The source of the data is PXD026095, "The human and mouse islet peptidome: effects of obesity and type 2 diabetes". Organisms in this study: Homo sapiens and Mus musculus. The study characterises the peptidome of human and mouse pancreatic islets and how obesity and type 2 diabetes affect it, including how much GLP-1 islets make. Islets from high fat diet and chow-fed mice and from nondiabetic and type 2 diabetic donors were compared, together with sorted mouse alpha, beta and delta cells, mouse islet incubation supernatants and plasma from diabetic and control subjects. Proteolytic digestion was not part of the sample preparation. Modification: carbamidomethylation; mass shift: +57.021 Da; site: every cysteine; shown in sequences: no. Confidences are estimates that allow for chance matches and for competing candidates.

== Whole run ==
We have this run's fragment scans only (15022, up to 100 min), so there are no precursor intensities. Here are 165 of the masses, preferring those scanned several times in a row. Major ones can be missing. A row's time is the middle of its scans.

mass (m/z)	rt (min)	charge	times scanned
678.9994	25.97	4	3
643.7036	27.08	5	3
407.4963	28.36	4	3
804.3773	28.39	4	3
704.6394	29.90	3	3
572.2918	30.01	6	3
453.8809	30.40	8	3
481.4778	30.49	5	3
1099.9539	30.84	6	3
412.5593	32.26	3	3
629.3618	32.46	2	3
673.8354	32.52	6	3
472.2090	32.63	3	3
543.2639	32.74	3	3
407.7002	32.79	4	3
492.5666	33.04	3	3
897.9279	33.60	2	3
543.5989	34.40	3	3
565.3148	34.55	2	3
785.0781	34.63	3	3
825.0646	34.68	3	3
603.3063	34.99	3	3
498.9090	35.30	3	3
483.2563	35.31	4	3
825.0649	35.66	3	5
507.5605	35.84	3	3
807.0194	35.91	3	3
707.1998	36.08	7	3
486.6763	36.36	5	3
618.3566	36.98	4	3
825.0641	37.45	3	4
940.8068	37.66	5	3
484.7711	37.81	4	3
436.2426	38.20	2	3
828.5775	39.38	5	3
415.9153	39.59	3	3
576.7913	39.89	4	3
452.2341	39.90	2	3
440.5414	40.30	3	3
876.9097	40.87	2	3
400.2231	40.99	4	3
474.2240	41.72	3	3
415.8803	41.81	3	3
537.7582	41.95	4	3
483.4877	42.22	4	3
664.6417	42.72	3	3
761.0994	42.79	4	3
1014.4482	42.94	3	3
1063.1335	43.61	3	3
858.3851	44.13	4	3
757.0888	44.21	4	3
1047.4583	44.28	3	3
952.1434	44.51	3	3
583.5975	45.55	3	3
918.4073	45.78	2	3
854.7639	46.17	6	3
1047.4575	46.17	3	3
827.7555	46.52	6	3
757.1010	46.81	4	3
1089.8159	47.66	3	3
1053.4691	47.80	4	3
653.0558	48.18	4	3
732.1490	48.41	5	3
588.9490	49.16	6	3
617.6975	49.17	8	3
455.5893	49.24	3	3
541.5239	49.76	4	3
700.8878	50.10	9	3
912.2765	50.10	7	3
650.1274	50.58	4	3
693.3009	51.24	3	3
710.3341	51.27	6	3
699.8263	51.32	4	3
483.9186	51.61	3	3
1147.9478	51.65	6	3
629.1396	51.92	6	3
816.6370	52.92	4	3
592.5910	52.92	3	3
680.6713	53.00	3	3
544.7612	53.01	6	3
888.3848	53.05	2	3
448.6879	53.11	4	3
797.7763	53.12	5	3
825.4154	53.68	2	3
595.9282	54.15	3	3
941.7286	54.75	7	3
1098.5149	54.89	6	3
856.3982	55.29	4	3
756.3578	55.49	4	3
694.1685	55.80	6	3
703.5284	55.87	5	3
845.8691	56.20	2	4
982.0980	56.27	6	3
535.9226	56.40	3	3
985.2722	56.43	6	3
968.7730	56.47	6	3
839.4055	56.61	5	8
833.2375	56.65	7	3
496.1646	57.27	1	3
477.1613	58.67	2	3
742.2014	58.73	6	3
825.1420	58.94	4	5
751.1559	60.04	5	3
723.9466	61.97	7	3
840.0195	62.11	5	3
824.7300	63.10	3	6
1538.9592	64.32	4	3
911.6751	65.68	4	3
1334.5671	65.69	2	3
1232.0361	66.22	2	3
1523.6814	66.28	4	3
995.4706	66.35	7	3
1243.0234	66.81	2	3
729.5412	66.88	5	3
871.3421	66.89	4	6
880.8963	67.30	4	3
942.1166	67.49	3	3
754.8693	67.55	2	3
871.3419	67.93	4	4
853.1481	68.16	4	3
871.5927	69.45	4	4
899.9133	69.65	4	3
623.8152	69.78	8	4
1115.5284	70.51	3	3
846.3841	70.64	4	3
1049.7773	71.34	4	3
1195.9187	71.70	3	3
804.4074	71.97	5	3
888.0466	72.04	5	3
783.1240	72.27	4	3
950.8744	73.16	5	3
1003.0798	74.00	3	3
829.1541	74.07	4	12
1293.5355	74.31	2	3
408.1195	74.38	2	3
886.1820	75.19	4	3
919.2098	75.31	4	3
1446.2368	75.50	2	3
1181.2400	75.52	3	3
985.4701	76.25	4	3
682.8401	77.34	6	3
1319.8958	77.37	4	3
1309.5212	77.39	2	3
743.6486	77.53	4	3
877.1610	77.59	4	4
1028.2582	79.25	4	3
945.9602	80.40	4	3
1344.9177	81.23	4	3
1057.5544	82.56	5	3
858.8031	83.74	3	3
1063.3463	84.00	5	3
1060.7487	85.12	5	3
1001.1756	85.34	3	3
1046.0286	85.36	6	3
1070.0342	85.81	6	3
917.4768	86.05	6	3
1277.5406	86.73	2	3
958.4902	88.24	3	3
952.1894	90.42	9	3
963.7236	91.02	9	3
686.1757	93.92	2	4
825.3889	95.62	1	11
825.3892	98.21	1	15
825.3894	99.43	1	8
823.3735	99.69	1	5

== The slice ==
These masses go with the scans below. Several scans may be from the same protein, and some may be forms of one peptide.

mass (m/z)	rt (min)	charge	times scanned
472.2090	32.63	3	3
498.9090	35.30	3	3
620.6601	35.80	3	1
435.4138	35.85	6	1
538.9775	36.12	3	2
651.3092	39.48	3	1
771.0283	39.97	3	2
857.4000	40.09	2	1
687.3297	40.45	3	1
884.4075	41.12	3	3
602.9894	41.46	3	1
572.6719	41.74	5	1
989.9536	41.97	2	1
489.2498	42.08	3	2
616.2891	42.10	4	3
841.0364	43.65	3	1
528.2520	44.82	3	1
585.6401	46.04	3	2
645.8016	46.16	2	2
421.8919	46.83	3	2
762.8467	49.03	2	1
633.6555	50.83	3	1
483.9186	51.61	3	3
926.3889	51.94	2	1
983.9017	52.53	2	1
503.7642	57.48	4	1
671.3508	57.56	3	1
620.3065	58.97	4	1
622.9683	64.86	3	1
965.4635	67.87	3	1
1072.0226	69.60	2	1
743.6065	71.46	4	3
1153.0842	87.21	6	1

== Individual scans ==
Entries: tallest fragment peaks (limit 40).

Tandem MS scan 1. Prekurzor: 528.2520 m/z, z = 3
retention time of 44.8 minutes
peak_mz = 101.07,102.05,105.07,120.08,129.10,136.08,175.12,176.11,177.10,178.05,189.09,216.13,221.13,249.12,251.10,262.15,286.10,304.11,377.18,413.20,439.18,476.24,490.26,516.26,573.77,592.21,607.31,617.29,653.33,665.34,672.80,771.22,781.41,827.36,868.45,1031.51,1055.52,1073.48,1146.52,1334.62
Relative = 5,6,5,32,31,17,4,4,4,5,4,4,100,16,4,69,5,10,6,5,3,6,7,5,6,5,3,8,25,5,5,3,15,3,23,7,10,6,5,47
Assignments:
* 175.12 = y(1)
* 262.15 = y(2)
* 377.18 = y(3)
* 490.26 = y(4)
* 653.33 = y(5)
* 781.41 = y(6)
* 868.45 = y(7)
* 1031.51 = y(8)
* 516.26 = y(8) 2+
* 1146.52 = y(9)
* 573.77 = y(9) 2+
* 617.29 = y(10) 2+
* 1334.62 = y(11)
* 249.12 = b(2)
* 221.13 = a(2)
* 189.09 = int. TS
* 216.13 = int. SK
* 251.10 = int. YS
* 286.10 = int. TSD-H2O
* 304.11 = int. TSD
* 120.08 = imm F
* 136.08 = imm Y
Leading candidate: TFTSDYSKYLDSR
Match confidence: 99%

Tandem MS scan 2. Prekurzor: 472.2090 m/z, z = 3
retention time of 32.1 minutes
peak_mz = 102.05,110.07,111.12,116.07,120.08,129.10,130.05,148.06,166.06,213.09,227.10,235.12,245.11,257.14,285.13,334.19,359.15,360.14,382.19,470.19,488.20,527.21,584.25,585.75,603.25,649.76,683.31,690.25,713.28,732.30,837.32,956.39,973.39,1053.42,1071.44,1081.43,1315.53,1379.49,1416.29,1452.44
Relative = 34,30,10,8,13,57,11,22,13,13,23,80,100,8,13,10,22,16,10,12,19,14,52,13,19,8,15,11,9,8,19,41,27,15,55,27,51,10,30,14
Assignments:
* 148.06 = y(1)
* 245.11 = y(2)
* 360.14 = y(3)
* 603.25 = y(5)
* 732.30 = y(6)
* 1081.43 = y(9)
* 1315.53 = y(11)
* 334.19 = b(3)
* 683.31 = b(6)
* 585.75 = b(10) 2+
* 130.05 = y(1)-H2O
* 227.10 = y(2)-H2O
* 649.76 = y(11)-NH3 2+
* 359.15 = int. DKD
* 382.19 = int. PHF
* 488.20 = int. DEDK
* 584.25 = int. PHFSD
* 713.28 = int. PHFSDE
* 102.05 = imm E
* 110.07 = imm H
* 120.08 = imm F
Leading candidate: VPHFSDEDKDPE
Match confidence: 99%

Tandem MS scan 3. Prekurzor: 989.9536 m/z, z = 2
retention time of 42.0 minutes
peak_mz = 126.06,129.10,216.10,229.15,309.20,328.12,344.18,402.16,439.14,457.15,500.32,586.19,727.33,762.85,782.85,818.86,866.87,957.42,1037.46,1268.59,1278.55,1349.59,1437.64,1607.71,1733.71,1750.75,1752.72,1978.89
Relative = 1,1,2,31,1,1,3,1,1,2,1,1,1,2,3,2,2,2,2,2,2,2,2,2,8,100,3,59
Assignments:
* 229.15 = y(2)
* 344.18 = y(3)
* 328.12 = b(3)
* 457.15 = b(4)
* 586.19 = b(5)
* 957.42 = b(8)
* 1278.55 = b(11)
* 1349.59 = b(12)
* 782.85 = b(14) 2+
* 1750.75 = b(16)
* 439.14 = b(4)-H2O
* 1733.71 = b(16)-NH3
* 866.87 = b(16)-H2O 2+
* 1978.89 = prec
* 216.10 = int. SQ
* 402.16 = int. SQAD
Leading candidate: [Gln->pyro-Glu]-QDTEEKSRSFSASQADPL
Match confidence: 99%

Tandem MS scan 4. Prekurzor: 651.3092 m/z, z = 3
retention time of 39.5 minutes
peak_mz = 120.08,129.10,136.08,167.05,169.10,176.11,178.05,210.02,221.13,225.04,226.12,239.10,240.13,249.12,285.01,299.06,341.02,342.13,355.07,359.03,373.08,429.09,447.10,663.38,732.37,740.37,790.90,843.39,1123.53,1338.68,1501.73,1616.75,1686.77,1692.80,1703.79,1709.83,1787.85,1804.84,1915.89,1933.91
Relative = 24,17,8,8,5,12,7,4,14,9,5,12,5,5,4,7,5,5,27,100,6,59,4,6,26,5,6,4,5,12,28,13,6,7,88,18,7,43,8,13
Assignments:
* 732.37 = y(6)
* 1123.53 = y(9)
* 1338.68 = y(11)
* 1501.73 = y(12)
* 1616.75 = y(13)
* 1703.79 = y(14)
* 1804.84 = y(15)
* 249.12 = b(2)
* 1686.77 = y(14)-NH3
* 843.39 = y(14)-H2O 2+
* 221.13 = a(2)
* 120.08 = imm F
* 136.08 = imm Y
Leading candidate: FTSDYSKYLDSRRAQD
Match confidence: 90%

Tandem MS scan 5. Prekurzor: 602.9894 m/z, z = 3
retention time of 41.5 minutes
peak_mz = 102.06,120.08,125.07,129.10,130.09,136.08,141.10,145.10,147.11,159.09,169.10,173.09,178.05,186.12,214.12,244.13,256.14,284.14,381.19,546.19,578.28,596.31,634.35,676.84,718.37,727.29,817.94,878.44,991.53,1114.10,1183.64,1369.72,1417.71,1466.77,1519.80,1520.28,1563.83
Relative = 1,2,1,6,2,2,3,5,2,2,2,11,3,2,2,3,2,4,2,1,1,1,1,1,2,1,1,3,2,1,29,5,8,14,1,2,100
Assignments:
* 147.11 = y(1)
* 1183.64 = y(12)
* 1369.72 = y(13)
* 1466.77 = y(14)
* 1563.83 = y(15)
* 173.09 = b(2)
* 244.13 = b(3)
* 129.10 = y(1)-H2O
* 130.09 = y(1)-NH3
* 676.84 = y(13)-NH3 2+
* 1417.71 = b(15)-NH3
* 145.10 = a(2)
* 141.10 = int. AP-CO
* 169.10 = int. AP
* 214.12 = int. GGV
* 256.14 = int. PW-CO
* 284.14 = int. PW
* 381.19 = int. PPW
* 102.06 = imm E
* 159.09 = imm W
Leading candidate: TAAPPWPGGVSVRTGPEK
Match confidence: 90%

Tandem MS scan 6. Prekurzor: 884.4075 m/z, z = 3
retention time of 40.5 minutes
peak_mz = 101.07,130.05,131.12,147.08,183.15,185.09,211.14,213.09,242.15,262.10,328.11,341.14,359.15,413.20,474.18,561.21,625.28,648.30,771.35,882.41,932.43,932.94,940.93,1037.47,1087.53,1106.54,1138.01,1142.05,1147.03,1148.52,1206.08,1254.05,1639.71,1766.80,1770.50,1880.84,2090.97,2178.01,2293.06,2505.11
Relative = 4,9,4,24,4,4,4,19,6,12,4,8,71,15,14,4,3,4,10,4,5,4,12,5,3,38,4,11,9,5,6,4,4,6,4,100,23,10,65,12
Assignments:
* 147.08 = y(1)
* 262.10 = y(2)
* 359.15 = y(3)
* 474.18 = y(4)
* 561.21 = y(5)
* 771.35 = y(7)
* 242.15 = b(2)
* 1087.53 = b(9)
* 1880.84 = b(17)
* 940.93 = b(17) 2+
* 2090.97 = b(19)
* 2178.01 = b(20)
* 2293.06 = b(21)
* 1147.03 = b(21) 2+
* 2505.11 = b(23)
* 130.05 = y(1)-NH3
* 341.14 = y(3)-H2O
* 932.43 = b(17)-NH3 2+
* 1138.01 = b(21)-H2O 2+
* 183.15 = int. PL-CO
* 185.09 = int. DP-CO
* 211.14 = int. PL
* 213.09 = int. DP
* 328.11 = int. DPD
* 413.20 = int. DPLS
* 625.28 = int. PLSDPD
* 101.07 = imm Q
Leading candidate: LQDTEEKSRSFSASQADPLSDPDQ
Match confidence: 90%

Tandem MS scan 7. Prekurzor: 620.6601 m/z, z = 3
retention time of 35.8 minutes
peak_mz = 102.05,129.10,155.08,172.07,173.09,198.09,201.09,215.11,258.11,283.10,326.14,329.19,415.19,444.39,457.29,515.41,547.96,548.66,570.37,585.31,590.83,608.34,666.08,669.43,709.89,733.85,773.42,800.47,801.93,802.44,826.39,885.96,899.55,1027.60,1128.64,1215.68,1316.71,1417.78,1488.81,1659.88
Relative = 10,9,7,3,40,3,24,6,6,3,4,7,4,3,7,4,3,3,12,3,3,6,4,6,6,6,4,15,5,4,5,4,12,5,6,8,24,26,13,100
Assignments:
* 173.09 = y(2)
* 329.19 = y(3)
* 457.29 = y(4)
* 570.37 = y(5)
* 669.43 = y(6)
* 800.47 = y(7)
* 899.55 = y(8)
* 1027.60 = y(9)
* 1128.64 = y(10)
* 1215.68 = y(11)
* 608.34 = y(11) 2+
* 1417.78 = y(13)
* 1488.81 = y(14)
* 773.42 = y(15) 2+
* 801.93 = y(16) 2+
* 1659.88 = y(17)
* 201.09 = b(2)
* 258.11 = b(3)
* 155.08 = y(2)-H2O
* 885.96 = y(18)-H2O 2+
* 172.07 = int. GGG
* 102.05 = imm E
Leading candidate: AEGGGATTSTQVMVIKRPG
Match confidence: 99%

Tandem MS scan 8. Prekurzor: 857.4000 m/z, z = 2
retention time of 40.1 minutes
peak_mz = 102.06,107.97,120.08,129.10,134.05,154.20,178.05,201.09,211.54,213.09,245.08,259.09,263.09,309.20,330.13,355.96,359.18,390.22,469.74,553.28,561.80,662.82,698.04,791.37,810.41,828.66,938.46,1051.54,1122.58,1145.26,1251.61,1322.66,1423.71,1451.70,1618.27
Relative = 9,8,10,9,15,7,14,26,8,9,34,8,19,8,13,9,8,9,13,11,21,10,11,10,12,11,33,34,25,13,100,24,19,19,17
Assignments:
* 134.05 = y(1)
* 263.09 = y(2)
* 201.09 = b(2)
* 810.41 = b(7)
* 938.46 = b(8)
* 469.74 = b(8) 2+
* 1051.54 = b(9)
* 1122.58 = b(10)
* 561.80 = b(10) 2+
* 1251.61 = b(11)
* 1322.66 = b(12)
* 1451.70 = b(13)
* 245.08 = y(2)-H2O
* 553.28 = b(10)-NH3 2+
* 1423.71 = a(13)
* 259.09 = int. EE
* 330.13 = int. EAE
* 102.06 = imm E
Leading candidate: AERPLNEQIAEAEED
Match confidence: 99%

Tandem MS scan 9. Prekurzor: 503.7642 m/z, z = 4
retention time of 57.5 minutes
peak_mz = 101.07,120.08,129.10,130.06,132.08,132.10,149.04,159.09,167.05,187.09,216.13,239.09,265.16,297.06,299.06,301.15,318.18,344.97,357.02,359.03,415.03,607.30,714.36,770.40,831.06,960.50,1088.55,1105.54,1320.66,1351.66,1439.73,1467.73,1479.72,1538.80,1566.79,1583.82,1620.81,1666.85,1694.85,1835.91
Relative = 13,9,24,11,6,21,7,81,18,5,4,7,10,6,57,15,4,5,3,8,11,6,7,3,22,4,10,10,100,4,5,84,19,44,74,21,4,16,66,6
Assignments:
* 132.10 = y(1)
* 318.18 = y(2)
* 216.13 = b(2)
* 607.30 = b(5)
* 1320.66 = b(11)
* 1467.73 = b(12)
* 1566.79 = b(13)
* 1694.85 = b(14)
* 1439.73 = a(12)
* 1538.80 = a(13)
* 1666.85 = a(14)
* 101.07 = imm Q
* 120.08 = imm F
* 159.09 = imm W
Leading candidate: SKYLDSRRAQDFVQWL
Match confidence: 90%

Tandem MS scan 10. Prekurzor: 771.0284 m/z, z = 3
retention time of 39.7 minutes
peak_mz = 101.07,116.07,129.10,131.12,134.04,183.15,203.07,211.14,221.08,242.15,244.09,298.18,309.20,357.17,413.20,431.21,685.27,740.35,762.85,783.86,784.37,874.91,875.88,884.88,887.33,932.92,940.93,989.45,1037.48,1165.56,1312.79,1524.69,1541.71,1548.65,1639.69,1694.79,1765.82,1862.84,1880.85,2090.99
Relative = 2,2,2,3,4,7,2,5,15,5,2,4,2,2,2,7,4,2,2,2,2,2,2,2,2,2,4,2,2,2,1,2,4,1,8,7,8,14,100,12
Relative to scan 6, the neutral mass is about 340.14 Da lighter. The peaks in common include scan 6's b(2), b(17), b(17) 2+ and b(19). Shifted by that mass: scan 6's y(4) to 134.04 (y(1) here), y(5) to 221.08 (y(2) here), y(7) to 431.21 (y(4) here).
Assignments:
* 134.04 = y(1)
* 221.08 = y(2)
* 431.21 = y(4)
* 242.15 = b(2)
* 357.17 = b(3)
* 740.35 = b(13) 2+
* 1694.79 = b(15)
* 1765.82 = b(16)
* 1880.85 = b(17)
* 940.93 = b(17) 2+
* 989.45 = b(18) 2+
* 2090.99 = b(19)
* 203.07 = y(2)-H2O
* 413.20 = y(4)-H2O
* 874.91 = b(16)-NH3 2+
* 1862.84 = b(17)-H2O
* 1037.48 = b(19)-NH3 2+
* 183.15 = int. PL-CO
* 211.14 = int. PL
* 244.09 = int. QD
* 298.18 = int. PLS
* 101.07 = imm Q
Leading candidate: LQDTEEKSRSFSASQADPLSD
Match confidence: 99%

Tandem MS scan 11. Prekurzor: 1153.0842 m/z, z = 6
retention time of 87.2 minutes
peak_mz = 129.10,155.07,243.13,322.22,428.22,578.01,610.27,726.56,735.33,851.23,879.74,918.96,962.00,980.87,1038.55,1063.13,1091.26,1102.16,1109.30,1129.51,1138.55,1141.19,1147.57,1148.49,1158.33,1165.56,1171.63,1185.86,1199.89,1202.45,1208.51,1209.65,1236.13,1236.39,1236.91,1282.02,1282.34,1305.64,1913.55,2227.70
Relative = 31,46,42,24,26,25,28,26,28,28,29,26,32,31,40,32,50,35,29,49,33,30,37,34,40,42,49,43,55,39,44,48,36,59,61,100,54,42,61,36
Assignments: none made
Leading candidate: no reliable match

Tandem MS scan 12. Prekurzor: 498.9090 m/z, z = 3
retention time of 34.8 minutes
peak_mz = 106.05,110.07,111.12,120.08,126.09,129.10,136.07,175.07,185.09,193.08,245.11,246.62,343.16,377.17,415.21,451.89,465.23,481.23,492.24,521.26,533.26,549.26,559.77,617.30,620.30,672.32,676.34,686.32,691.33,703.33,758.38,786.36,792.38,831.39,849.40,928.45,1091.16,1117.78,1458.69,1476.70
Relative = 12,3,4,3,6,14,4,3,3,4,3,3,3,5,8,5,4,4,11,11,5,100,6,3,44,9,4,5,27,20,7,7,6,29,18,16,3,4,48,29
Assignments:
* 106.05 = y(1)
* 193.08 = y(2)
* 377.17 = y(4)
* 533.26 = y(5)
* 620.30 = y(6)
* 691.33 = y(7)
* 792.38 = y(8)
* 849.40 = y(9)
* 492.24 = b(4)
* 246.62 = b(4) 2+
* 549.26 = b(5)
* 703.33 = b(7)
* 559.77 = b(11) 2+
* 175.07 = y(2)-H2O
* 831.39 = y(9)-H2O
* 928.45 = y(10)-H2O
* 343.16 = b(7)-H2O 2+
* 786.36 = b(8)-H2O
* 686.32 = b(14)-H2O 2+
* 521.26 = a(5)
* 185.09 = int. PS
* 120.08 = imm F
Leading candidate: RMFGGPGTASRPSSS
Match confidence: 99%

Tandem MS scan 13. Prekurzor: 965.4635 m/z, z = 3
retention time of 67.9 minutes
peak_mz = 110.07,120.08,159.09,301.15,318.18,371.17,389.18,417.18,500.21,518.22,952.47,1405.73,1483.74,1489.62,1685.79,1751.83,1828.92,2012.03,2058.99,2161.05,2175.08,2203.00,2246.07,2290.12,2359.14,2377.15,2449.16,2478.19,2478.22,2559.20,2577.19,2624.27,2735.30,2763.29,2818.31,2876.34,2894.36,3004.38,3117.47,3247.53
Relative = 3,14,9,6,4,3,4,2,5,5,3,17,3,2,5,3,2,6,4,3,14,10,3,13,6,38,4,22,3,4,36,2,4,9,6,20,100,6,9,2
Compared with scan 9, this peptide measures about 882.34 Da heavier. Recurring here: scan 9's y(2). Moved by the same mass: scan 9's b(11) to 2203.00 (b(19) here), b(14) to 2577.19 (b(22) here).
Assignments:
* 318.18 = y(2)
* 1405.73 = y(11)
* 2012.03 = y(16)
* 2175.08 = y(17)
* 2290.12 = y(18)
* 2377.15 = y(19)
* 2478.19 = y(20)
* 417.18 = b(4)
* 518.22 = b(5)
* 2203.00 = b(19)
* 2577.19 = b(22)
* 2763.29 = b(23)
* 2359.14 = y(19)-H2O
* 500.21 = b(5)-H2O
* 2559.20 = b(22)-H2O
* 389.18 = a(4)
* 2894.36 = prec
* 120.08 = imm F
* 159.09 = imm W
Leading candidate: [Gln->pyro-Glu]-QGTFTSDYSKYLDSRRAQDFVQWL
Match confidence: 90%

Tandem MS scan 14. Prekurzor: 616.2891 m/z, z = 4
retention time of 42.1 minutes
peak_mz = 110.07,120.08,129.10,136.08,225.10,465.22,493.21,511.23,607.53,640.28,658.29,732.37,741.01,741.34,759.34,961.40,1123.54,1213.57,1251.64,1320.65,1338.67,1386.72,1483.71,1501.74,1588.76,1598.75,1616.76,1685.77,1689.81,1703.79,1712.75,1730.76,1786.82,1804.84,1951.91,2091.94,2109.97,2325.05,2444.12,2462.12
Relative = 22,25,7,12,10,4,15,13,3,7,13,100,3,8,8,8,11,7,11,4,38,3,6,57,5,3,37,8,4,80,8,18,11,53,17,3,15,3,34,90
Compared with scan 4, the neutral mass is about 510.22 Da heavier. Recurring here: scan 4's y(6), y(9), y(11), y(12), y(13), y(14) and y(15). Shifted by that mass: scan 4's b(2) to 759.34 (b(7) here).
Assignments:
* 732.37 = y(6)
* 1123.54 = y(9)
* 1251.64 = y(10)
* 1338.67 = y(11)
* 1501.74 = y(12)
* 1616.76 = y(13)
* 1703.79 = y(14)
* 1804.84 = y(15)
* 1951.91 = y(16)
* 2109.97 = y(18)
* 2325.05 = y(20)
* 225.10 = b(2)
* 511.23 = b(5)
* 658.29 = b(6)
* 759.34 = b(7)
* 961.40 = b(9)
* 1730.76 = b(15)
* 1320.65 = y(11)-H2O
* 1483.71 = y(12)-H2O
* 1598.75 = y(13)-H2O
* 1685.77 = y(14)-H2O
* 1786.82 = y(15)-H2O
* 493.21 = b(5)-H2O
* 640.28 = b(6)-H2O
* 741.34 = b(7)-H2O
* 1712.75 = b(15)-H2O
* 2462.12 = prec
* 110.07 = imm H
* 120.08 = imm F
* 136.08 = imm Y
Leading candidate: HSQGTFTSDYSKYLDSRRAQD
Match confidence: 99%

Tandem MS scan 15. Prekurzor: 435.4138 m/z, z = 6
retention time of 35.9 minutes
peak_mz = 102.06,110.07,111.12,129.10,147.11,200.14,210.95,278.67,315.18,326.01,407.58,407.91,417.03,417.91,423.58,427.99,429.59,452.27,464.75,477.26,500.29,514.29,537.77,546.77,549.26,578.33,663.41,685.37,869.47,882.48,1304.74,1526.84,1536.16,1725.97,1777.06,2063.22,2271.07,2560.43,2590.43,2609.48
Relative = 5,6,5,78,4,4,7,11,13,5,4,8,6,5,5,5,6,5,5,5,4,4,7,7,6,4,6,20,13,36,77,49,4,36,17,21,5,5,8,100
Assignments:
* 278.67 = y(4) 2+
* 685.37 = y(5)
* 464.75 = y(7) 2+
* 514.29 = y(8) 2+
* 578.33 = y(9) 2+
* 452.27 = y(11) 3+
* 1526.84 = y(13)
* 1725.97 = y(15)
* 882.48 = b(8)
* 477.26 = b(9) 2+
* 102.06 = imm E
Leading candidate: PKRKAEGDAKGDKAKVKDEPQRR
Match confidence: 90%

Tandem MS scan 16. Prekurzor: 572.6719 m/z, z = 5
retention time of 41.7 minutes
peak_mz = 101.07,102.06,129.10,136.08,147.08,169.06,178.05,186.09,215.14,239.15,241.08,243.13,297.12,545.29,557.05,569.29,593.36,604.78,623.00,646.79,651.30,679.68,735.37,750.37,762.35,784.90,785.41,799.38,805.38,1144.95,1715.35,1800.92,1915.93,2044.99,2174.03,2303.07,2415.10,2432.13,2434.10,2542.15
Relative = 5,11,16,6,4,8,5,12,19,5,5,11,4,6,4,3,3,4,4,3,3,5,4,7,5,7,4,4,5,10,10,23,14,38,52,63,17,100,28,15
Assignments:
* 1800.92 = y(15)
* 2044.99 = y(17)
* 2174.03 = y(18)
* 2303.07 = y(19)
* 2432.13 = y(20)
* 243.13 = b(2)
* 2415.10 = y(20)-NH3
* 2542.15 = y(21)-H2O
* 2434.10 = b(21)-H2O
* 215.14 = a(2)
* 186.09 = int. GQ
* 101.07 = imm Q
* 102.06 = imm E
* 136.08 = imm Y
Leading candidate: LEGQEEEEDNRDSSMKLSFRARAY-[Amidated]
Match confidence: 90%

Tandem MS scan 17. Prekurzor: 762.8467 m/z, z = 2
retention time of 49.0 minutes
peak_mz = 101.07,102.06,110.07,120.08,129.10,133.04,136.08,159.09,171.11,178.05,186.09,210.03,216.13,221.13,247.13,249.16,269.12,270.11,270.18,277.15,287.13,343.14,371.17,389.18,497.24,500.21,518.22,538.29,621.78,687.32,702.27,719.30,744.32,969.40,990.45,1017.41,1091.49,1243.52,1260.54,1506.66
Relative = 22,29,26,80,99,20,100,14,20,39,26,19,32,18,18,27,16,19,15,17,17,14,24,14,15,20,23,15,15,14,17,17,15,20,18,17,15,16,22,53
Assignments:
* 247.13 = y(2)
* 538.29 = y(4)
* 990.45 = y(8)
* 1091.49 = y(9)
* 186.09 = b(2)
* 287.13 = b(3)
* 269.12 = b(3)-H2O
* 270.11 = b(3)-NH3
* 518.22 = b(5)-NH3
* 719.30 = b(7)-H2O
* 969.40 = b(9)-H2O
* 1260.54 = b(11)-H2O
* 687.32 = b(12)-H2O 2+
* 101.07 = a(1)
* 216.13 = int. SK
* 249.16 = int. YL-CO
* 277.15 = int. YL
* 120.08 = imm F
* 136.08 = imm Y
Leading candidate: QGTFTSDYSKYLD
Match confidence: 99%

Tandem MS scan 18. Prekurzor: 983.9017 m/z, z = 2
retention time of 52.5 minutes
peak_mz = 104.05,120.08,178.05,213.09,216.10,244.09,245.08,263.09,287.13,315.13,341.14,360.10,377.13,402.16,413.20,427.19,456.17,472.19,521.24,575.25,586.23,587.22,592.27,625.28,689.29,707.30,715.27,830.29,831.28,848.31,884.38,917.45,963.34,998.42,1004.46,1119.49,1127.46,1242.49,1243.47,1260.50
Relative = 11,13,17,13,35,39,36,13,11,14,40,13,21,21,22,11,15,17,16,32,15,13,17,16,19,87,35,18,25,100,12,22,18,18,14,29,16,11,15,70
Assignments:
* 263.09 = y(2)
* 377.13 = y(3)
* 848.31 = y(7)
* 963.34 = y(8)
* 1260.50 = y(11)
* 521.24 = b(5)
* 592.27 = b(6)
* 707.30 = b(7)
* 1004.46 = b(10)
* 1119.49 = b(11)
* 245.08 = y(2)-H2O
* 360.10 = y(3)-NH3
* 830.29 = y(7)-H2O
* 831.28 = y(7)-NH3
* 1242.49 = y(11)-H2O
* 1243.47 = y(11)-NH3
* 689.29 = b(7)-H2O
* 213.09 = int. DP
* 216.10 = int. SQ
* 244.09 = int. DQ
* 287.13 = int. ASQ
* 315.13 = int. QAD
* 341.14 = int. PDQ
* 402.16 = int. SQAD
* 413.20 = int. DPLS
* 456.17 = int. DPDQ
* 472.19 = int. PDQM
* 586.23 = int. PDQMN
* 625.28 = int. PLSDPD
* 715.27 = int. PDQMNE
* 104.05 = imm M
* 120.08 = imm F
Leading candidate: FSASQADPLSDPDQMNED
Match confidence: 90%

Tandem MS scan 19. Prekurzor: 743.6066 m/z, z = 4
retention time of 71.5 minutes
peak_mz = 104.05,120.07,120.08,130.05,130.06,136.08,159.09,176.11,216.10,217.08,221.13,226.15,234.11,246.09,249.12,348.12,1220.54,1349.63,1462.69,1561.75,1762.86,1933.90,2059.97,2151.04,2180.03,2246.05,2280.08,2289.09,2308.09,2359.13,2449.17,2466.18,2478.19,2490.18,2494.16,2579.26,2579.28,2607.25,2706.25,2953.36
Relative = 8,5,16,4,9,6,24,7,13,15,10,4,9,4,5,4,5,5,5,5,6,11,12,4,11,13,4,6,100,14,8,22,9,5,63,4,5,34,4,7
Assignments:
* 120.07 = y(1)
* 234.11 = y(2)
* 249.12 = b(2)
* 1220.54 = b(10)
* 1933.90 = b(16)
* 2180.03 = b(18)
* 2308.09 = b(19)
* 2494.16 = b(20)
* 2607.25 = b(21)
* 216.10 = y(2)-H2O
* 217.08 = y(2)-NH3
* 348.12 = y(3)-NH3
* 2706.25 = y(22)-NH3
* 221.13 = a(2)
* 2466.18 = a(20)
* 2579.26 = a(21)
* 246.09 = int. MN
* 104.05 = imm M
* 120.08 = imm F
* 136.08 = imm Y
* 159.09 = imm W
Leading candidate: FTSDYSKYLDSRRAQDFVQWLMNT
Match confidence: 90%

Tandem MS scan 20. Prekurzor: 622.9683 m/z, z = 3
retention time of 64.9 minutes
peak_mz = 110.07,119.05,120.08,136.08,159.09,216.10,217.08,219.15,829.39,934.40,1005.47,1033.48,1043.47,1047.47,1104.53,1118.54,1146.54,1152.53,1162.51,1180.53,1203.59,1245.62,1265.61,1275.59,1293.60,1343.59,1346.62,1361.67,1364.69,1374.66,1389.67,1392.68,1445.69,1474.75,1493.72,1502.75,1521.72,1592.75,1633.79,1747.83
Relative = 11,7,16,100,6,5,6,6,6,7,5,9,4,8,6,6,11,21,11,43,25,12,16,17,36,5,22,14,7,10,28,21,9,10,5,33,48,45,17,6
Relative to scan 19, the neutral mass is about 1104.51 Da lighter. Shifted by that mass: scan 19's b(16) to 829.39 (b(7) here), b(19) to 1203.59 (b(10) here), b(20) to 1389.67 (b(11) here), b(21) to 1502.75 (b(12) here).
Assignments:
* 829.39 = b(7)
* 1203.59 = b(10)
* 1389.67 = b(11)
* 1502.75 = b(12)
* 1633.79 = b(13)
* 1747.83 = b(14)
* 216.10 = y(2)-H2O
* 217.08 = y(2)-NH3
* 1361.67 = a(11)
* 1474.75 = a(12)
* 120.08 = imm F
* 159.09 = imm W
Leading candidate: DSRRAQDFVQWLMNT
Match confidence: 90%

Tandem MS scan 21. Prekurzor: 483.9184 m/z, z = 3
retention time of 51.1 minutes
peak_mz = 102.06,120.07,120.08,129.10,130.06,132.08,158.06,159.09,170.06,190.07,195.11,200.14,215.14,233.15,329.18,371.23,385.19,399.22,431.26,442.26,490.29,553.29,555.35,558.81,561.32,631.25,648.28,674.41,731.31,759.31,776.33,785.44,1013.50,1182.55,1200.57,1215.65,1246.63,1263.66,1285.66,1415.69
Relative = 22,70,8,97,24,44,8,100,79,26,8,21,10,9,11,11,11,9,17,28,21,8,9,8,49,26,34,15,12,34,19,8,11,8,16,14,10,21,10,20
Assignments:
* 120.07 = y(1)
* 233.15 = y(2)
* 490.29 = y(4)
* 561.32 = y(5)
* 674.41 = y(6)
* 1263.66 = y(11)
* 648.28 = b(5)
* 776.33 = b(6)
* 102.06 = y(1)-H2O
* 215.14 = y(2)-H2O
* 785.44 = y(7)-NH3
* 1246.63 = y(11)-NH3
* 385.19 = b(3)-NH3
* 631.25 = b(5)-NH3
* 759.31 = b(6)-NH3
* 1200.57 = b(10)-NH3
* 200.14 = int. AK
* 329.18 = int. AKE
* 371.23 = int. KEL
* 442.26 = int. LAKE
* 159.09 = imm W
Leading candidate: WSKMDQLAKELT
Match confidence: 99%

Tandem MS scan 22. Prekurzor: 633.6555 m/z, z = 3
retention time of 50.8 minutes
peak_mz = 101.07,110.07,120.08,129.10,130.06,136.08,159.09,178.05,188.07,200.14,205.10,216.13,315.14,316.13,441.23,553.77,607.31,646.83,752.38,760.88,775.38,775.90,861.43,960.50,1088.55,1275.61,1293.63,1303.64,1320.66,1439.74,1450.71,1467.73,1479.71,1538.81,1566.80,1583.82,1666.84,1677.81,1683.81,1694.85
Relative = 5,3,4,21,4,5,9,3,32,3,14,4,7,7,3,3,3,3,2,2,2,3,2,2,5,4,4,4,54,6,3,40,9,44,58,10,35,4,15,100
Against scan 9, this peptide measures about 113.08 Da lighter. The peaks in common include scan 9's b(2), b(5), b(11), b(12), b(13) and b(14). Moved by the same mass: scan 9's y(2) to 205.10 (y(1) here).
Assignments:
* 205.10 = y(1)
* 646.83 = y(10) 2+
* 760.88 = y(12) 2+
* 1683.81 = y(13)
* 216.13 = b(2)
* 607.31 = b(5)
* 1320.66 = b(11)
* 1467.73 = b(12)
* 1566.80 = b(13)
* 1694.85 = b(14)
* 315.14 = y(2)-H2O
* 316.13 = y(2)-NH3
* 1275.61 = y(10)-NH3
* 1303.64 = b(11)-NH3
* 1450.71 = b(12)-NH3
* 775.38 = b(13)-NH3 2+
* 1439.74 = a(12)
* 1538.81 = a(13)
* 101.07 = imm Q
* 120.08 = imm F
* 136.08 = imm Y
* 159.09 = imm W
Leading candidate: SKYLDSRRAQDFVQW
Match confidence: 99%

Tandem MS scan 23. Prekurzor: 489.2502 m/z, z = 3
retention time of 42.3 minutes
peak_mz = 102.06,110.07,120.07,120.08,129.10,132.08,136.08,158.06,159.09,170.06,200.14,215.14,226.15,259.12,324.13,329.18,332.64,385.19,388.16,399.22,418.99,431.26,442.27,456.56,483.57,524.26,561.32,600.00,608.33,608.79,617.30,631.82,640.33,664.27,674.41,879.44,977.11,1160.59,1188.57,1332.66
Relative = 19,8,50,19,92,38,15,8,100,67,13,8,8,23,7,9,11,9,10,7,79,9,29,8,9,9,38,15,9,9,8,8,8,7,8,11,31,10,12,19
Compared with scan 21, the neutral mass is about 16.00 Da heavier. Recurring here: scan 21's y(1), y(5) and y(6). Moved by the same mass: scan 21's b(5) to 664.27.
Assignments:
* 120.07 = y(1)
* 561.32 = y(5)
* 674.41 = y(6)
* 640.33 = y(11) 2+
* 664.27 = b(5)
* 332.64 = b(5) 2+
* 617.30 = b(10) 2+
* 102.06 = y(1)-H2O
* 215.14 = y(2)-H2O
* 524.26 = y(9)-NH3 2+
* 608.33 = y(11)-CH4SO 2+
* 631.82 = y(11)-NH3 2+
* 385.19 = b(3)-NH3
* 324.13 = b(5)-NH3 2+
* 388.16 = b(6)-NH3 2+
* 608.79 = b(10)-NH3 2+
* 483.57 = prec-NH3 3+
* 329.18 = int. AKE
* 442.27 = int. LAKE
* 159.09 = imm W
Leading candidate: WSKM[Oxidation]DQLAKELT
Match confidence: 99%

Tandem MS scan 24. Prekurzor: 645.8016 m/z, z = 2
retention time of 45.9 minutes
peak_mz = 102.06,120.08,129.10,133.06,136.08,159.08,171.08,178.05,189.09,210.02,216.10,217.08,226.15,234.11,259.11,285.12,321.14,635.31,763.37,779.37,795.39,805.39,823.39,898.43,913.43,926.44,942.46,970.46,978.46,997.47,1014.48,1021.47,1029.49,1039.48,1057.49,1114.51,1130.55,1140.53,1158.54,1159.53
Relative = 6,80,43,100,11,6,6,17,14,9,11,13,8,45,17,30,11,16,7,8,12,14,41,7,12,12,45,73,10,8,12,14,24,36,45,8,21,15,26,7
Assignments:
* 133.06 = y(1)
* 234.11 = y(2)
* 321.14 = y(3)
* 913.43 = y(8)
* 1014.48 = y(9)
* 635.31 = b(5)
* 823.39 = b(7)
* 970.46 = b(8)
* 1057.49 = b(9)
* 1158.54 = b(10)
* 216.10 = y(2)-H2O
* 217.08 = y(2)-NH3
* 259.11 = b(2)-H2O
* 805.39 = b(7)-H2O
* 1039.48 = b(9)-H2O
* 1140.53 = b(10)-H2O
* 102.06 = a(1)
* 942.46 = a(8)
* 1130.55 = a(10)
* 171.08 = int. ST-H2O
* 189.09 = int. ST
* 120.08 = imm F
Leading candidate: [Acetyl]-SFTTRSTFSTN
Match confidence: 99%

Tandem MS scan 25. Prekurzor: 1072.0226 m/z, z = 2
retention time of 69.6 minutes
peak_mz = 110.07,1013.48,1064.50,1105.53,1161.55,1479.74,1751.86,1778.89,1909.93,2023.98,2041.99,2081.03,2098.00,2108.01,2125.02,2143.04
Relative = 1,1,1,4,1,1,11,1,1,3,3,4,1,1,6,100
Relative to scan 20, the neutral mass is about 276.15 Da heavier. Moved by the same mass: that scan's b(7) to 1105.53 (b(9) here), b(10) to 1479.74 (b(12) here), b(12) to 1778.89 (b(14) here), b(13) to 1909.93 (b(15) here), b(14) to 2023.98 (b(16) here).
Assignments:
* 1751.86 = y(14)
* 1105.53 = b(9)
* 1479.74 = b(12)
* 1778.89 = b(14)
* 1909.93 = b(15)
* 2023.98 = b(16)
* 2143.04 = prec
Leading candidate: YLDSRRAQDFVQWLMNT
Match confidence: 90%

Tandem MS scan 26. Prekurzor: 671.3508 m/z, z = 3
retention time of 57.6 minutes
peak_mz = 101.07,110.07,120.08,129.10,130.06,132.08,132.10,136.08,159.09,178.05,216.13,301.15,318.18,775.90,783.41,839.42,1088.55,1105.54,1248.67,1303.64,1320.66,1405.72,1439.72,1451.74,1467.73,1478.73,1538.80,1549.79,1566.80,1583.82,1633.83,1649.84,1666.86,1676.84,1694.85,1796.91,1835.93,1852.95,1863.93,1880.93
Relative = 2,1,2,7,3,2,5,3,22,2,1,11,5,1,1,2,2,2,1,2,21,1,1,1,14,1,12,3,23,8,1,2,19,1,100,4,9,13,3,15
The same neutral mass as scan 9, in a different charge state and at about the same time. Recurring here: that scan's b(2), b(11), b(12), b(13), b(14), y(1) and y(2).
Assignments:
* 132.10 = y(1)
* 318.18 = y(2)
* 1405.72 = y(11)
* 1633.83 = y(13)
* 1796.91 = y(14)
* 216.13 = b(2)
* 1320.66 = b(11)
* 1467.73 = b(12)
* 1566.80 = b(13)
* 1694.85 = b(14)
* 1880.93 = b(15)
* 1303.64 = b(11)-NH3
* 1676.84 = b(14)-H2O
* 839.42 = b(14)-NH3 2+
* 1538.80 = a(13)
* 1666.86 = a(14)
* 1852.95 = a(15)
* 101.07 = imm Q
* 120.08 = imm F
* 136.08 = imm Y
* 159.09 = imm W
Leading candidate: SKYLDSRRAQDFVQWL
Match confidence: 99%

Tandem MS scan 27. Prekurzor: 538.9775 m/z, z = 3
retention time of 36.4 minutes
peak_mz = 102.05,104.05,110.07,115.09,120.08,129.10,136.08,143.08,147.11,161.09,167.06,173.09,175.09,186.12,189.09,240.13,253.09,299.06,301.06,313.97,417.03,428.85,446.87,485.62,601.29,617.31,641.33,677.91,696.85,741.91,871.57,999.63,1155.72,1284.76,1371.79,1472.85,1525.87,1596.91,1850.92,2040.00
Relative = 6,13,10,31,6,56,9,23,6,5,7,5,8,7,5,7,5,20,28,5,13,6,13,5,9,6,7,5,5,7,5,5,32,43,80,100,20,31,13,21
Assignments:
* 147.11 = y(1)
* 871.57 = y(7)
* 999.63 = y(8)
* 1155.72 = y(10)
* 1284.76 = y(11)
* 1371.79 = y(12)
* 1472.85 = y(13)
* 143.08 = b(2)
* 129.10 = y(1)-H2O
* 1525.87 = y(14)-H2O
* 115.09 = a(2)
* 161.09 = int. TS-CO
* 173.09 = int. AT
* 189.09 = int. TS
* 102.05 = imm E
Leading candidate: AATSEGVQVKRVLEK
Match confidence: 99%

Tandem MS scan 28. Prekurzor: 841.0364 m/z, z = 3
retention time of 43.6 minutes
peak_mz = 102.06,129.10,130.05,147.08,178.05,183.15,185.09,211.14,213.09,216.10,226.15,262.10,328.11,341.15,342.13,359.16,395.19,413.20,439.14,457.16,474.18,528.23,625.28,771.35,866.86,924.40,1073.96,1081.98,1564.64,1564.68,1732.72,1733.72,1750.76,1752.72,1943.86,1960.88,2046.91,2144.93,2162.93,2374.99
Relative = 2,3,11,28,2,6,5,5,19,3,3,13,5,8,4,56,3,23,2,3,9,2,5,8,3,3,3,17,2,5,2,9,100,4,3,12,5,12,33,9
Relative to scan 3, the neutral mass is about 542.19 Da heavier. Recurring here: that scan's b(3), b(4) and b(16). Shifted by that mass: scan 3's y(2) to 771.35 (y(7) here).
Assignments:
* 147.08 = y(1)
* 262.10 = y(2)
* 359.16 = y(3)
* 474.18 = y(4)
* 771.35 = y(7)
* 328.11 = b(3)
* 457.16 = b(4)
* 1564.68 = b(14)
* 1750.76 = b(16)
* 924.40 = b(17) 2+
* 1960.88 = b(18)
* 2162.93 = b(20)
* 1081.98 = b(20) 2+
* 2374.99 = b(22)
* 130.05 = y(1)-NH3
* 341.15 = y(3)-H2O
* 342.13 = y(3)-NH3
* 2046.91 = y(19)-H2O
* 439.14 = b(4)-H2O
* 1732.72 = b(16)-H2O
* 1733.72 = b(16)-NH3
* 866.86 = b(16)-H2O 2+
* 1943.86 = b(18)-NH3
* 2144.93 = b(20)-H2O
* 183.15 = int. PL-CO
* 185.09 = int. DP-CO
* 211.14 = int. PL
* 213.09 = int. DP
* 216.10 = int. SQ
* 413.20 = int. DPLS
* 625.28 = int. PLSDPD
* 102.06 = imm E
Leading candidate: [Gln->pyro-Glu]-QDTEEKSRSFSASQADPLSDPDQ
Match confidence: 90%

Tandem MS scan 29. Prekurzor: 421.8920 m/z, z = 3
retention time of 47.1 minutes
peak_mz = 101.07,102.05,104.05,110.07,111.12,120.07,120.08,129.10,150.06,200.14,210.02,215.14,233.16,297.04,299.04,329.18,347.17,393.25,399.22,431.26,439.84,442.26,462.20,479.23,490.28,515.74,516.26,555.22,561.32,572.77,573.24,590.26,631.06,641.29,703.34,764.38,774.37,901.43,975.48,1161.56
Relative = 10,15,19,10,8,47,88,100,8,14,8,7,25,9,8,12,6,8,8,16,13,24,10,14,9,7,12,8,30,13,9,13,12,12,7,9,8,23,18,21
Against scan 21, this peptide measures about 186.08 Da lighter. Recurring here: that scan's y(1), y(4) and y(5). Shifted by that mass: that scan's b(5) to 462.20 (b(4) here), b(6) to 590.26 (b(5) here).
Assignments:
* 120.07 = y(1)
* 490.28 = y(4)
* 561.32 = y(5)
* 347.17 = b(3)
* 462.20 = b(4)
* 590.26 = b(5)
* 703.34 = b(6)
* 774.37 = b(7)
* 516.26 = b(9) 2+
* 102.05 = y(1)-H2O
* 215.14 = y(2)-H2O
* 329.18 = int. AKE
* 442.26 = int. LAKE
* 101.07 = imm Q
* 104.05 = imm M
Leading candidate: SKMDQLAKELT
Match confidence: 98%

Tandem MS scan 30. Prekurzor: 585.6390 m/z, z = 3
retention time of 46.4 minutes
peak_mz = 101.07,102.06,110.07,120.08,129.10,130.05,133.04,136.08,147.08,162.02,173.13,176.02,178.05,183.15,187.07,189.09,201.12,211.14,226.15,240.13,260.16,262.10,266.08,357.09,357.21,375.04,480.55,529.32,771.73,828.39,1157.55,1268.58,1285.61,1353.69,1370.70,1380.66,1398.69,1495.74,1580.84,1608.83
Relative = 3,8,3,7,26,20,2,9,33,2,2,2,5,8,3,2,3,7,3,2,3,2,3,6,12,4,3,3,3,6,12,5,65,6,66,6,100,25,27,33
Assignments:
* 147.08 = y(1)
* 260.16 = y(2)
* 357.21 = y(3)
* 828.39 = b(7)
* 1157.55 = b(10)
* 1285.61 = b(12)
* 1398.69 = b(13)
* 1495.74 = b(14)
* 1608.83 = b(15)
* 130.05 = y(1)-NH3
* 1268.58 = b(12)-NH3
* 1370.70 = a(13)
* 1580.84 = a(15)
* 173.13 = int. SL-CO
* 183.15 = int. LP-CO
* 201.12 = int. SL
* 211.14 = int. LP
* 101.07 = imm Q
* 102.06 = imm E
Leading candidate: RPSSREDSLEAGLPLQ
Match confidence: 90%

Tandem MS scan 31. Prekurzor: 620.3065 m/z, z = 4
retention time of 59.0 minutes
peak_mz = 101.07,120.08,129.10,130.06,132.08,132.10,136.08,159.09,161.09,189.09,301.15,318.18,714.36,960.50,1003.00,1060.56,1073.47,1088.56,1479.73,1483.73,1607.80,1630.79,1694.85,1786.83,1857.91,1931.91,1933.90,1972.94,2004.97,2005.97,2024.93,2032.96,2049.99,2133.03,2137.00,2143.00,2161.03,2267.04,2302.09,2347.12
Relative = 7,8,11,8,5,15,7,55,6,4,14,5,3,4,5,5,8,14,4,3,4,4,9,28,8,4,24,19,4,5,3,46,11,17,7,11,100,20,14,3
Relative to scan 26, this peptide measures about 466.17 Da heavier. Shared peaks include that scan's y(1) and y(2). Moved by the same mass: that scan's b(11) to 1786.83 (b(15) here), b(12) to 1933.90 (b(16) here), b(13) to 2032.96 (b(17) here), b(14) to 2161.03 (b(18) here).
Assignments:
* 132.10 = y(1)
* 318.18 = y(2)
* 189.09 = b(2)
* 1073.47 = b(9)
* 1786.83 = b(15)
* 1933.90 = b(16)
* 2032.96 = b(17)
* 2161.03 = b(18)
* 2143.00 = b(18)-H2O
* 161.09 = a(2)
* 2004.97 = a(17)
* 2133.03 = a(18)
* 120.08 = imm F
* 136.08 = imm Y
* 159.09 = imm W
* 2005.97 = a(17) 13C
Leading candidate: TSDYSKYLDSRRAQDFVQWL
Match confidence: 90%

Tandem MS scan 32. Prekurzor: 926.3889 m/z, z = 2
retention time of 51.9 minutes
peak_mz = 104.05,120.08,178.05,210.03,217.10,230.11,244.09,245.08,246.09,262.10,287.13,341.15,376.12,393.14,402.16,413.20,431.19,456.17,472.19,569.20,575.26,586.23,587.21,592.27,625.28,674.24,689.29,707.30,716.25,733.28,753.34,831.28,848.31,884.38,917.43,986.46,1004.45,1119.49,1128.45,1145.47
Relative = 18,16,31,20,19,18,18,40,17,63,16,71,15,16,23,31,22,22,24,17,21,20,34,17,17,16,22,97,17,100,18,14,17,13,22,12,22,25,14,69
Against scan 18, the neutral mass is about 115.03 Da lighter. The peaks in common include scan 18's b(6), b(7), b(10) and b(11). Shifted by that mass: scan 18's y(3) to 262.10 (y(2) here), y(7) to 733.28 (y(6) here), y(8) to 848.31 (y(7) here), y(11) to 1145.47 (y(10) here).
Assignments:
* 262.10 = y(2)
* 393.14 = y(3)
* 733.28 = y(6)
* 848.31 = y(7)
* 1145.47 = y(10)
* 592.27 = b(6)
* 707.30 = b(7)
* 917.43 = b(9)
* 1004.45 = b(10)
* 1119.49 = b(11)
* 244.09 = y(2)-H2O
* 245.08 = y(2)-NH3
* 376.12 = y(3)-NH3
* 716.25 = y(6)-NH3
* 831.28 = y(7)-NH3
* 1128.45 = y(10)-NH3
* 217.10 = b(2)-H2O
* 689.29 = b(7)-H2O
* 986.46 = b(10)-H2O
* 246.09 = int. MN
* 287.13 = int. ASQ
* 341.15 = int. PDQ
* 402.16 = int. SQAD
* 413.20 = int. DPLS
* 456.17 = int. DPDQ
* 586.23 = int. PDQMN
* 625.28 = int. PLSDPD
* 104.05 = imm M
* 120.08 = imm F
Leading candidate: FSASQADPLSDPDQMNE
Match confidence: 90%

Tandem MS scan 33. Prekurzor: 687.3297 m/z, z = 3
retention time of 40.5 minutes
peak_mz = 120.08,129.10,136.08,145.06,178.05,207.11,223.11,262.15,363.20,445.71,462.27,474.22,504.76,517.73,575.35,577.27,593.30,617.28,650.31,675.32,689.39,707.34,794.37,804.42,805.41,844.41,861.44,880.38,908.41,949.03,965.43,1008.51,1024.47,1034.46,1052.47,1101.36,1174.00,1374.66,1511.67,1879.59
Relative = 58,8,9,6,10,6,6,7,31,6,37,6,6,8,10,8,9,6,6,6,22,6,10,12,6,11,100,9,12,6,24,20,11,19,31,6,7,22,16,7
Assignments:
* 262.15 = y(2)
* 363.20 = y(3)
* 462.27 = y(4)
* 575.35 = y(5)
* 689.39 = y(6)
* 804.42 = y(7)
* 861.44 = y(8)
* 1008.51 = y(9)
* 504.76 = y(9) 2+
* 593.30 = b(5)
* 650.31 = b(6)
* 707.34 = b(7)
* 794.37 = b(8)
* 908.41 = b(10)
* 965.43 = b(11)
* 1052.47 = b(12)
* 844.41 = y(8)-NH3
* 445.71 = b(10)-H2O 2+
* 474.22 = b(11)-H2O 2+
* 1034.46 = b(12)-H2O
* 517.73 = b(12)-H2O 2+
* 223.11 = a(2)
* 145.06 = int. GS
* 120.08 = imm F
* 136.08 = imm Y
Leading candidate: SYRSVGGSGGGSFGDNLVTRS
Match confidence: 99%

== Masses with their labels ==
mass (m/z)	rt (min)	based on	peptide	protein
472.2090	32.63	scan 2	VPHFSDEDKDPE	SCG5
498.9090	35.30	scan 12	RMFGGPGTASRPSSS	VIM
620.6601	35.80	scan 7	AEGGGATTSTQVMVIKRPG	MECP2
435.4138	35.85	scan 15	PKRKAEGDAKGDKAKVKDEPQRR	HMGN2
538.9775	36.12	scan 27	AATSEGVQVKRVLEK	MECP2
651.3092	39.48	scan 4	FTSDYSKYLDSRRAQD	GCG
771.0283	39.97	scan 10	LQDTEEKSRSFSASQADPLSD	GCG
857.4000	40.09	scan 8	AERPLNEQIAEAEED	SCG3
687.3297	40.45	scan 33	SYRSVGGSGGGSFGDNLVTRS	LMNA
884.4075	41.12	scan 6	LQDTEEKSRSFSASQADPLSDPDQ	GCG
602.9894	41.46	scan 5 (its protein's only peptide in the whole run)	TAAPPWPGGVSVRTGPEK	RABL6 (rests on one peptide)
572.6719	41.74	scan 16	LEGQEEEEDNRDSSMKLSFRARAY-[Amidated]	CHGA
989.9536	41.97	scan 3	[Gln->pyro-Glu]-QDTEEKSRSFSASQADPL	GCG
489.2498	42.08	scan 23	WSKM[Oxidation]DQLAKELT	CHGA
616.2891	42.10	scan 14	HSQGTFTSDYSKYLDSRRAQD	GCG
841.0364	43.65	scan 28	[Gln->pyro-Glu]-QDTEEKSRSFSASQADPLSDPDQ	GCG
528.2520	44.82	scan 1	TFTSDYSKYLDSR	GCG
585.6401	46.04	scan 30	RPSSREDSLEAGLPLQ	CHGA
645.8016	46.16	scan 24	[Acetyl]-SFTTRSTFSTN	KRT18 (or a close relative)
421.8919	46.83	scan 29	SKMDQLAKELT	CHGA
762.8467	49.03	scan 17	QGTFTSDYSKYLD	GCG
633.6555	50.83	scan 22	SKYLDSRRAQDFVQW	GCG
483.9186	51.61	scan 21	WSKMDQLAKELT	CHGA
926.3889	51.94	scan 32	FSASQADPLSDPDQMNE	GCG
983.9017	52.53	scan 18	FSASQADPLSDPDQMNED	GCG
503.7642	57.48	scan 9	SKYLDSRRAQDFVQWL	GCG
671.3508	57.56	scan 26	SKYLDSRRAQDFVQWL	GCG
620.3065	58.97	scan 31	TSDYSKYLDSRRAQDFVQWL	GCG
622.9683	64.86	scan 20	DSRRAQDFVQWLMNT	GCG
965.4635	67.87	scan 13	[Gln->pyro-Glu]-QGTFTSDYSKYLDSRRAQDFVQWL	GCG
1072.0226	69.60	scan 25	YLDSRRAQDFVQWLMNT	GCG
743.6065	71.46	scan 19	FTSDYSKYLDSRRAQDFVQWLMNT	GCG
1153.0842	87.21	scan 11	unknown	-

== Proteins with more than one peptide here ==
- Scans 1, 3, 4, 6, 9, 10, 13, 14, 17, 18, 19, 20, 22, 25, 26, 28, 31 and 32: 17 peptides of Pro-glucagon (GCG, P01275, Homo sapiens). These scans cover residues 23-50 and 53-81 of its 180 residues.
- Scans 7 and 27: 2 peptides of Methyl-CpG-binding protein 2 (MECP2, P51608, Homo sapiens). These scans cover residues 201-215 and 234-252 of its 486 residues.
- Scans 16, 21, 23, 29 and 30: 4 peptides of Chromogranin-A (CHGA, P10645, Homo sapiens). These scans cover residues 342-353, 358-381 and 395-410 of its 457 residues.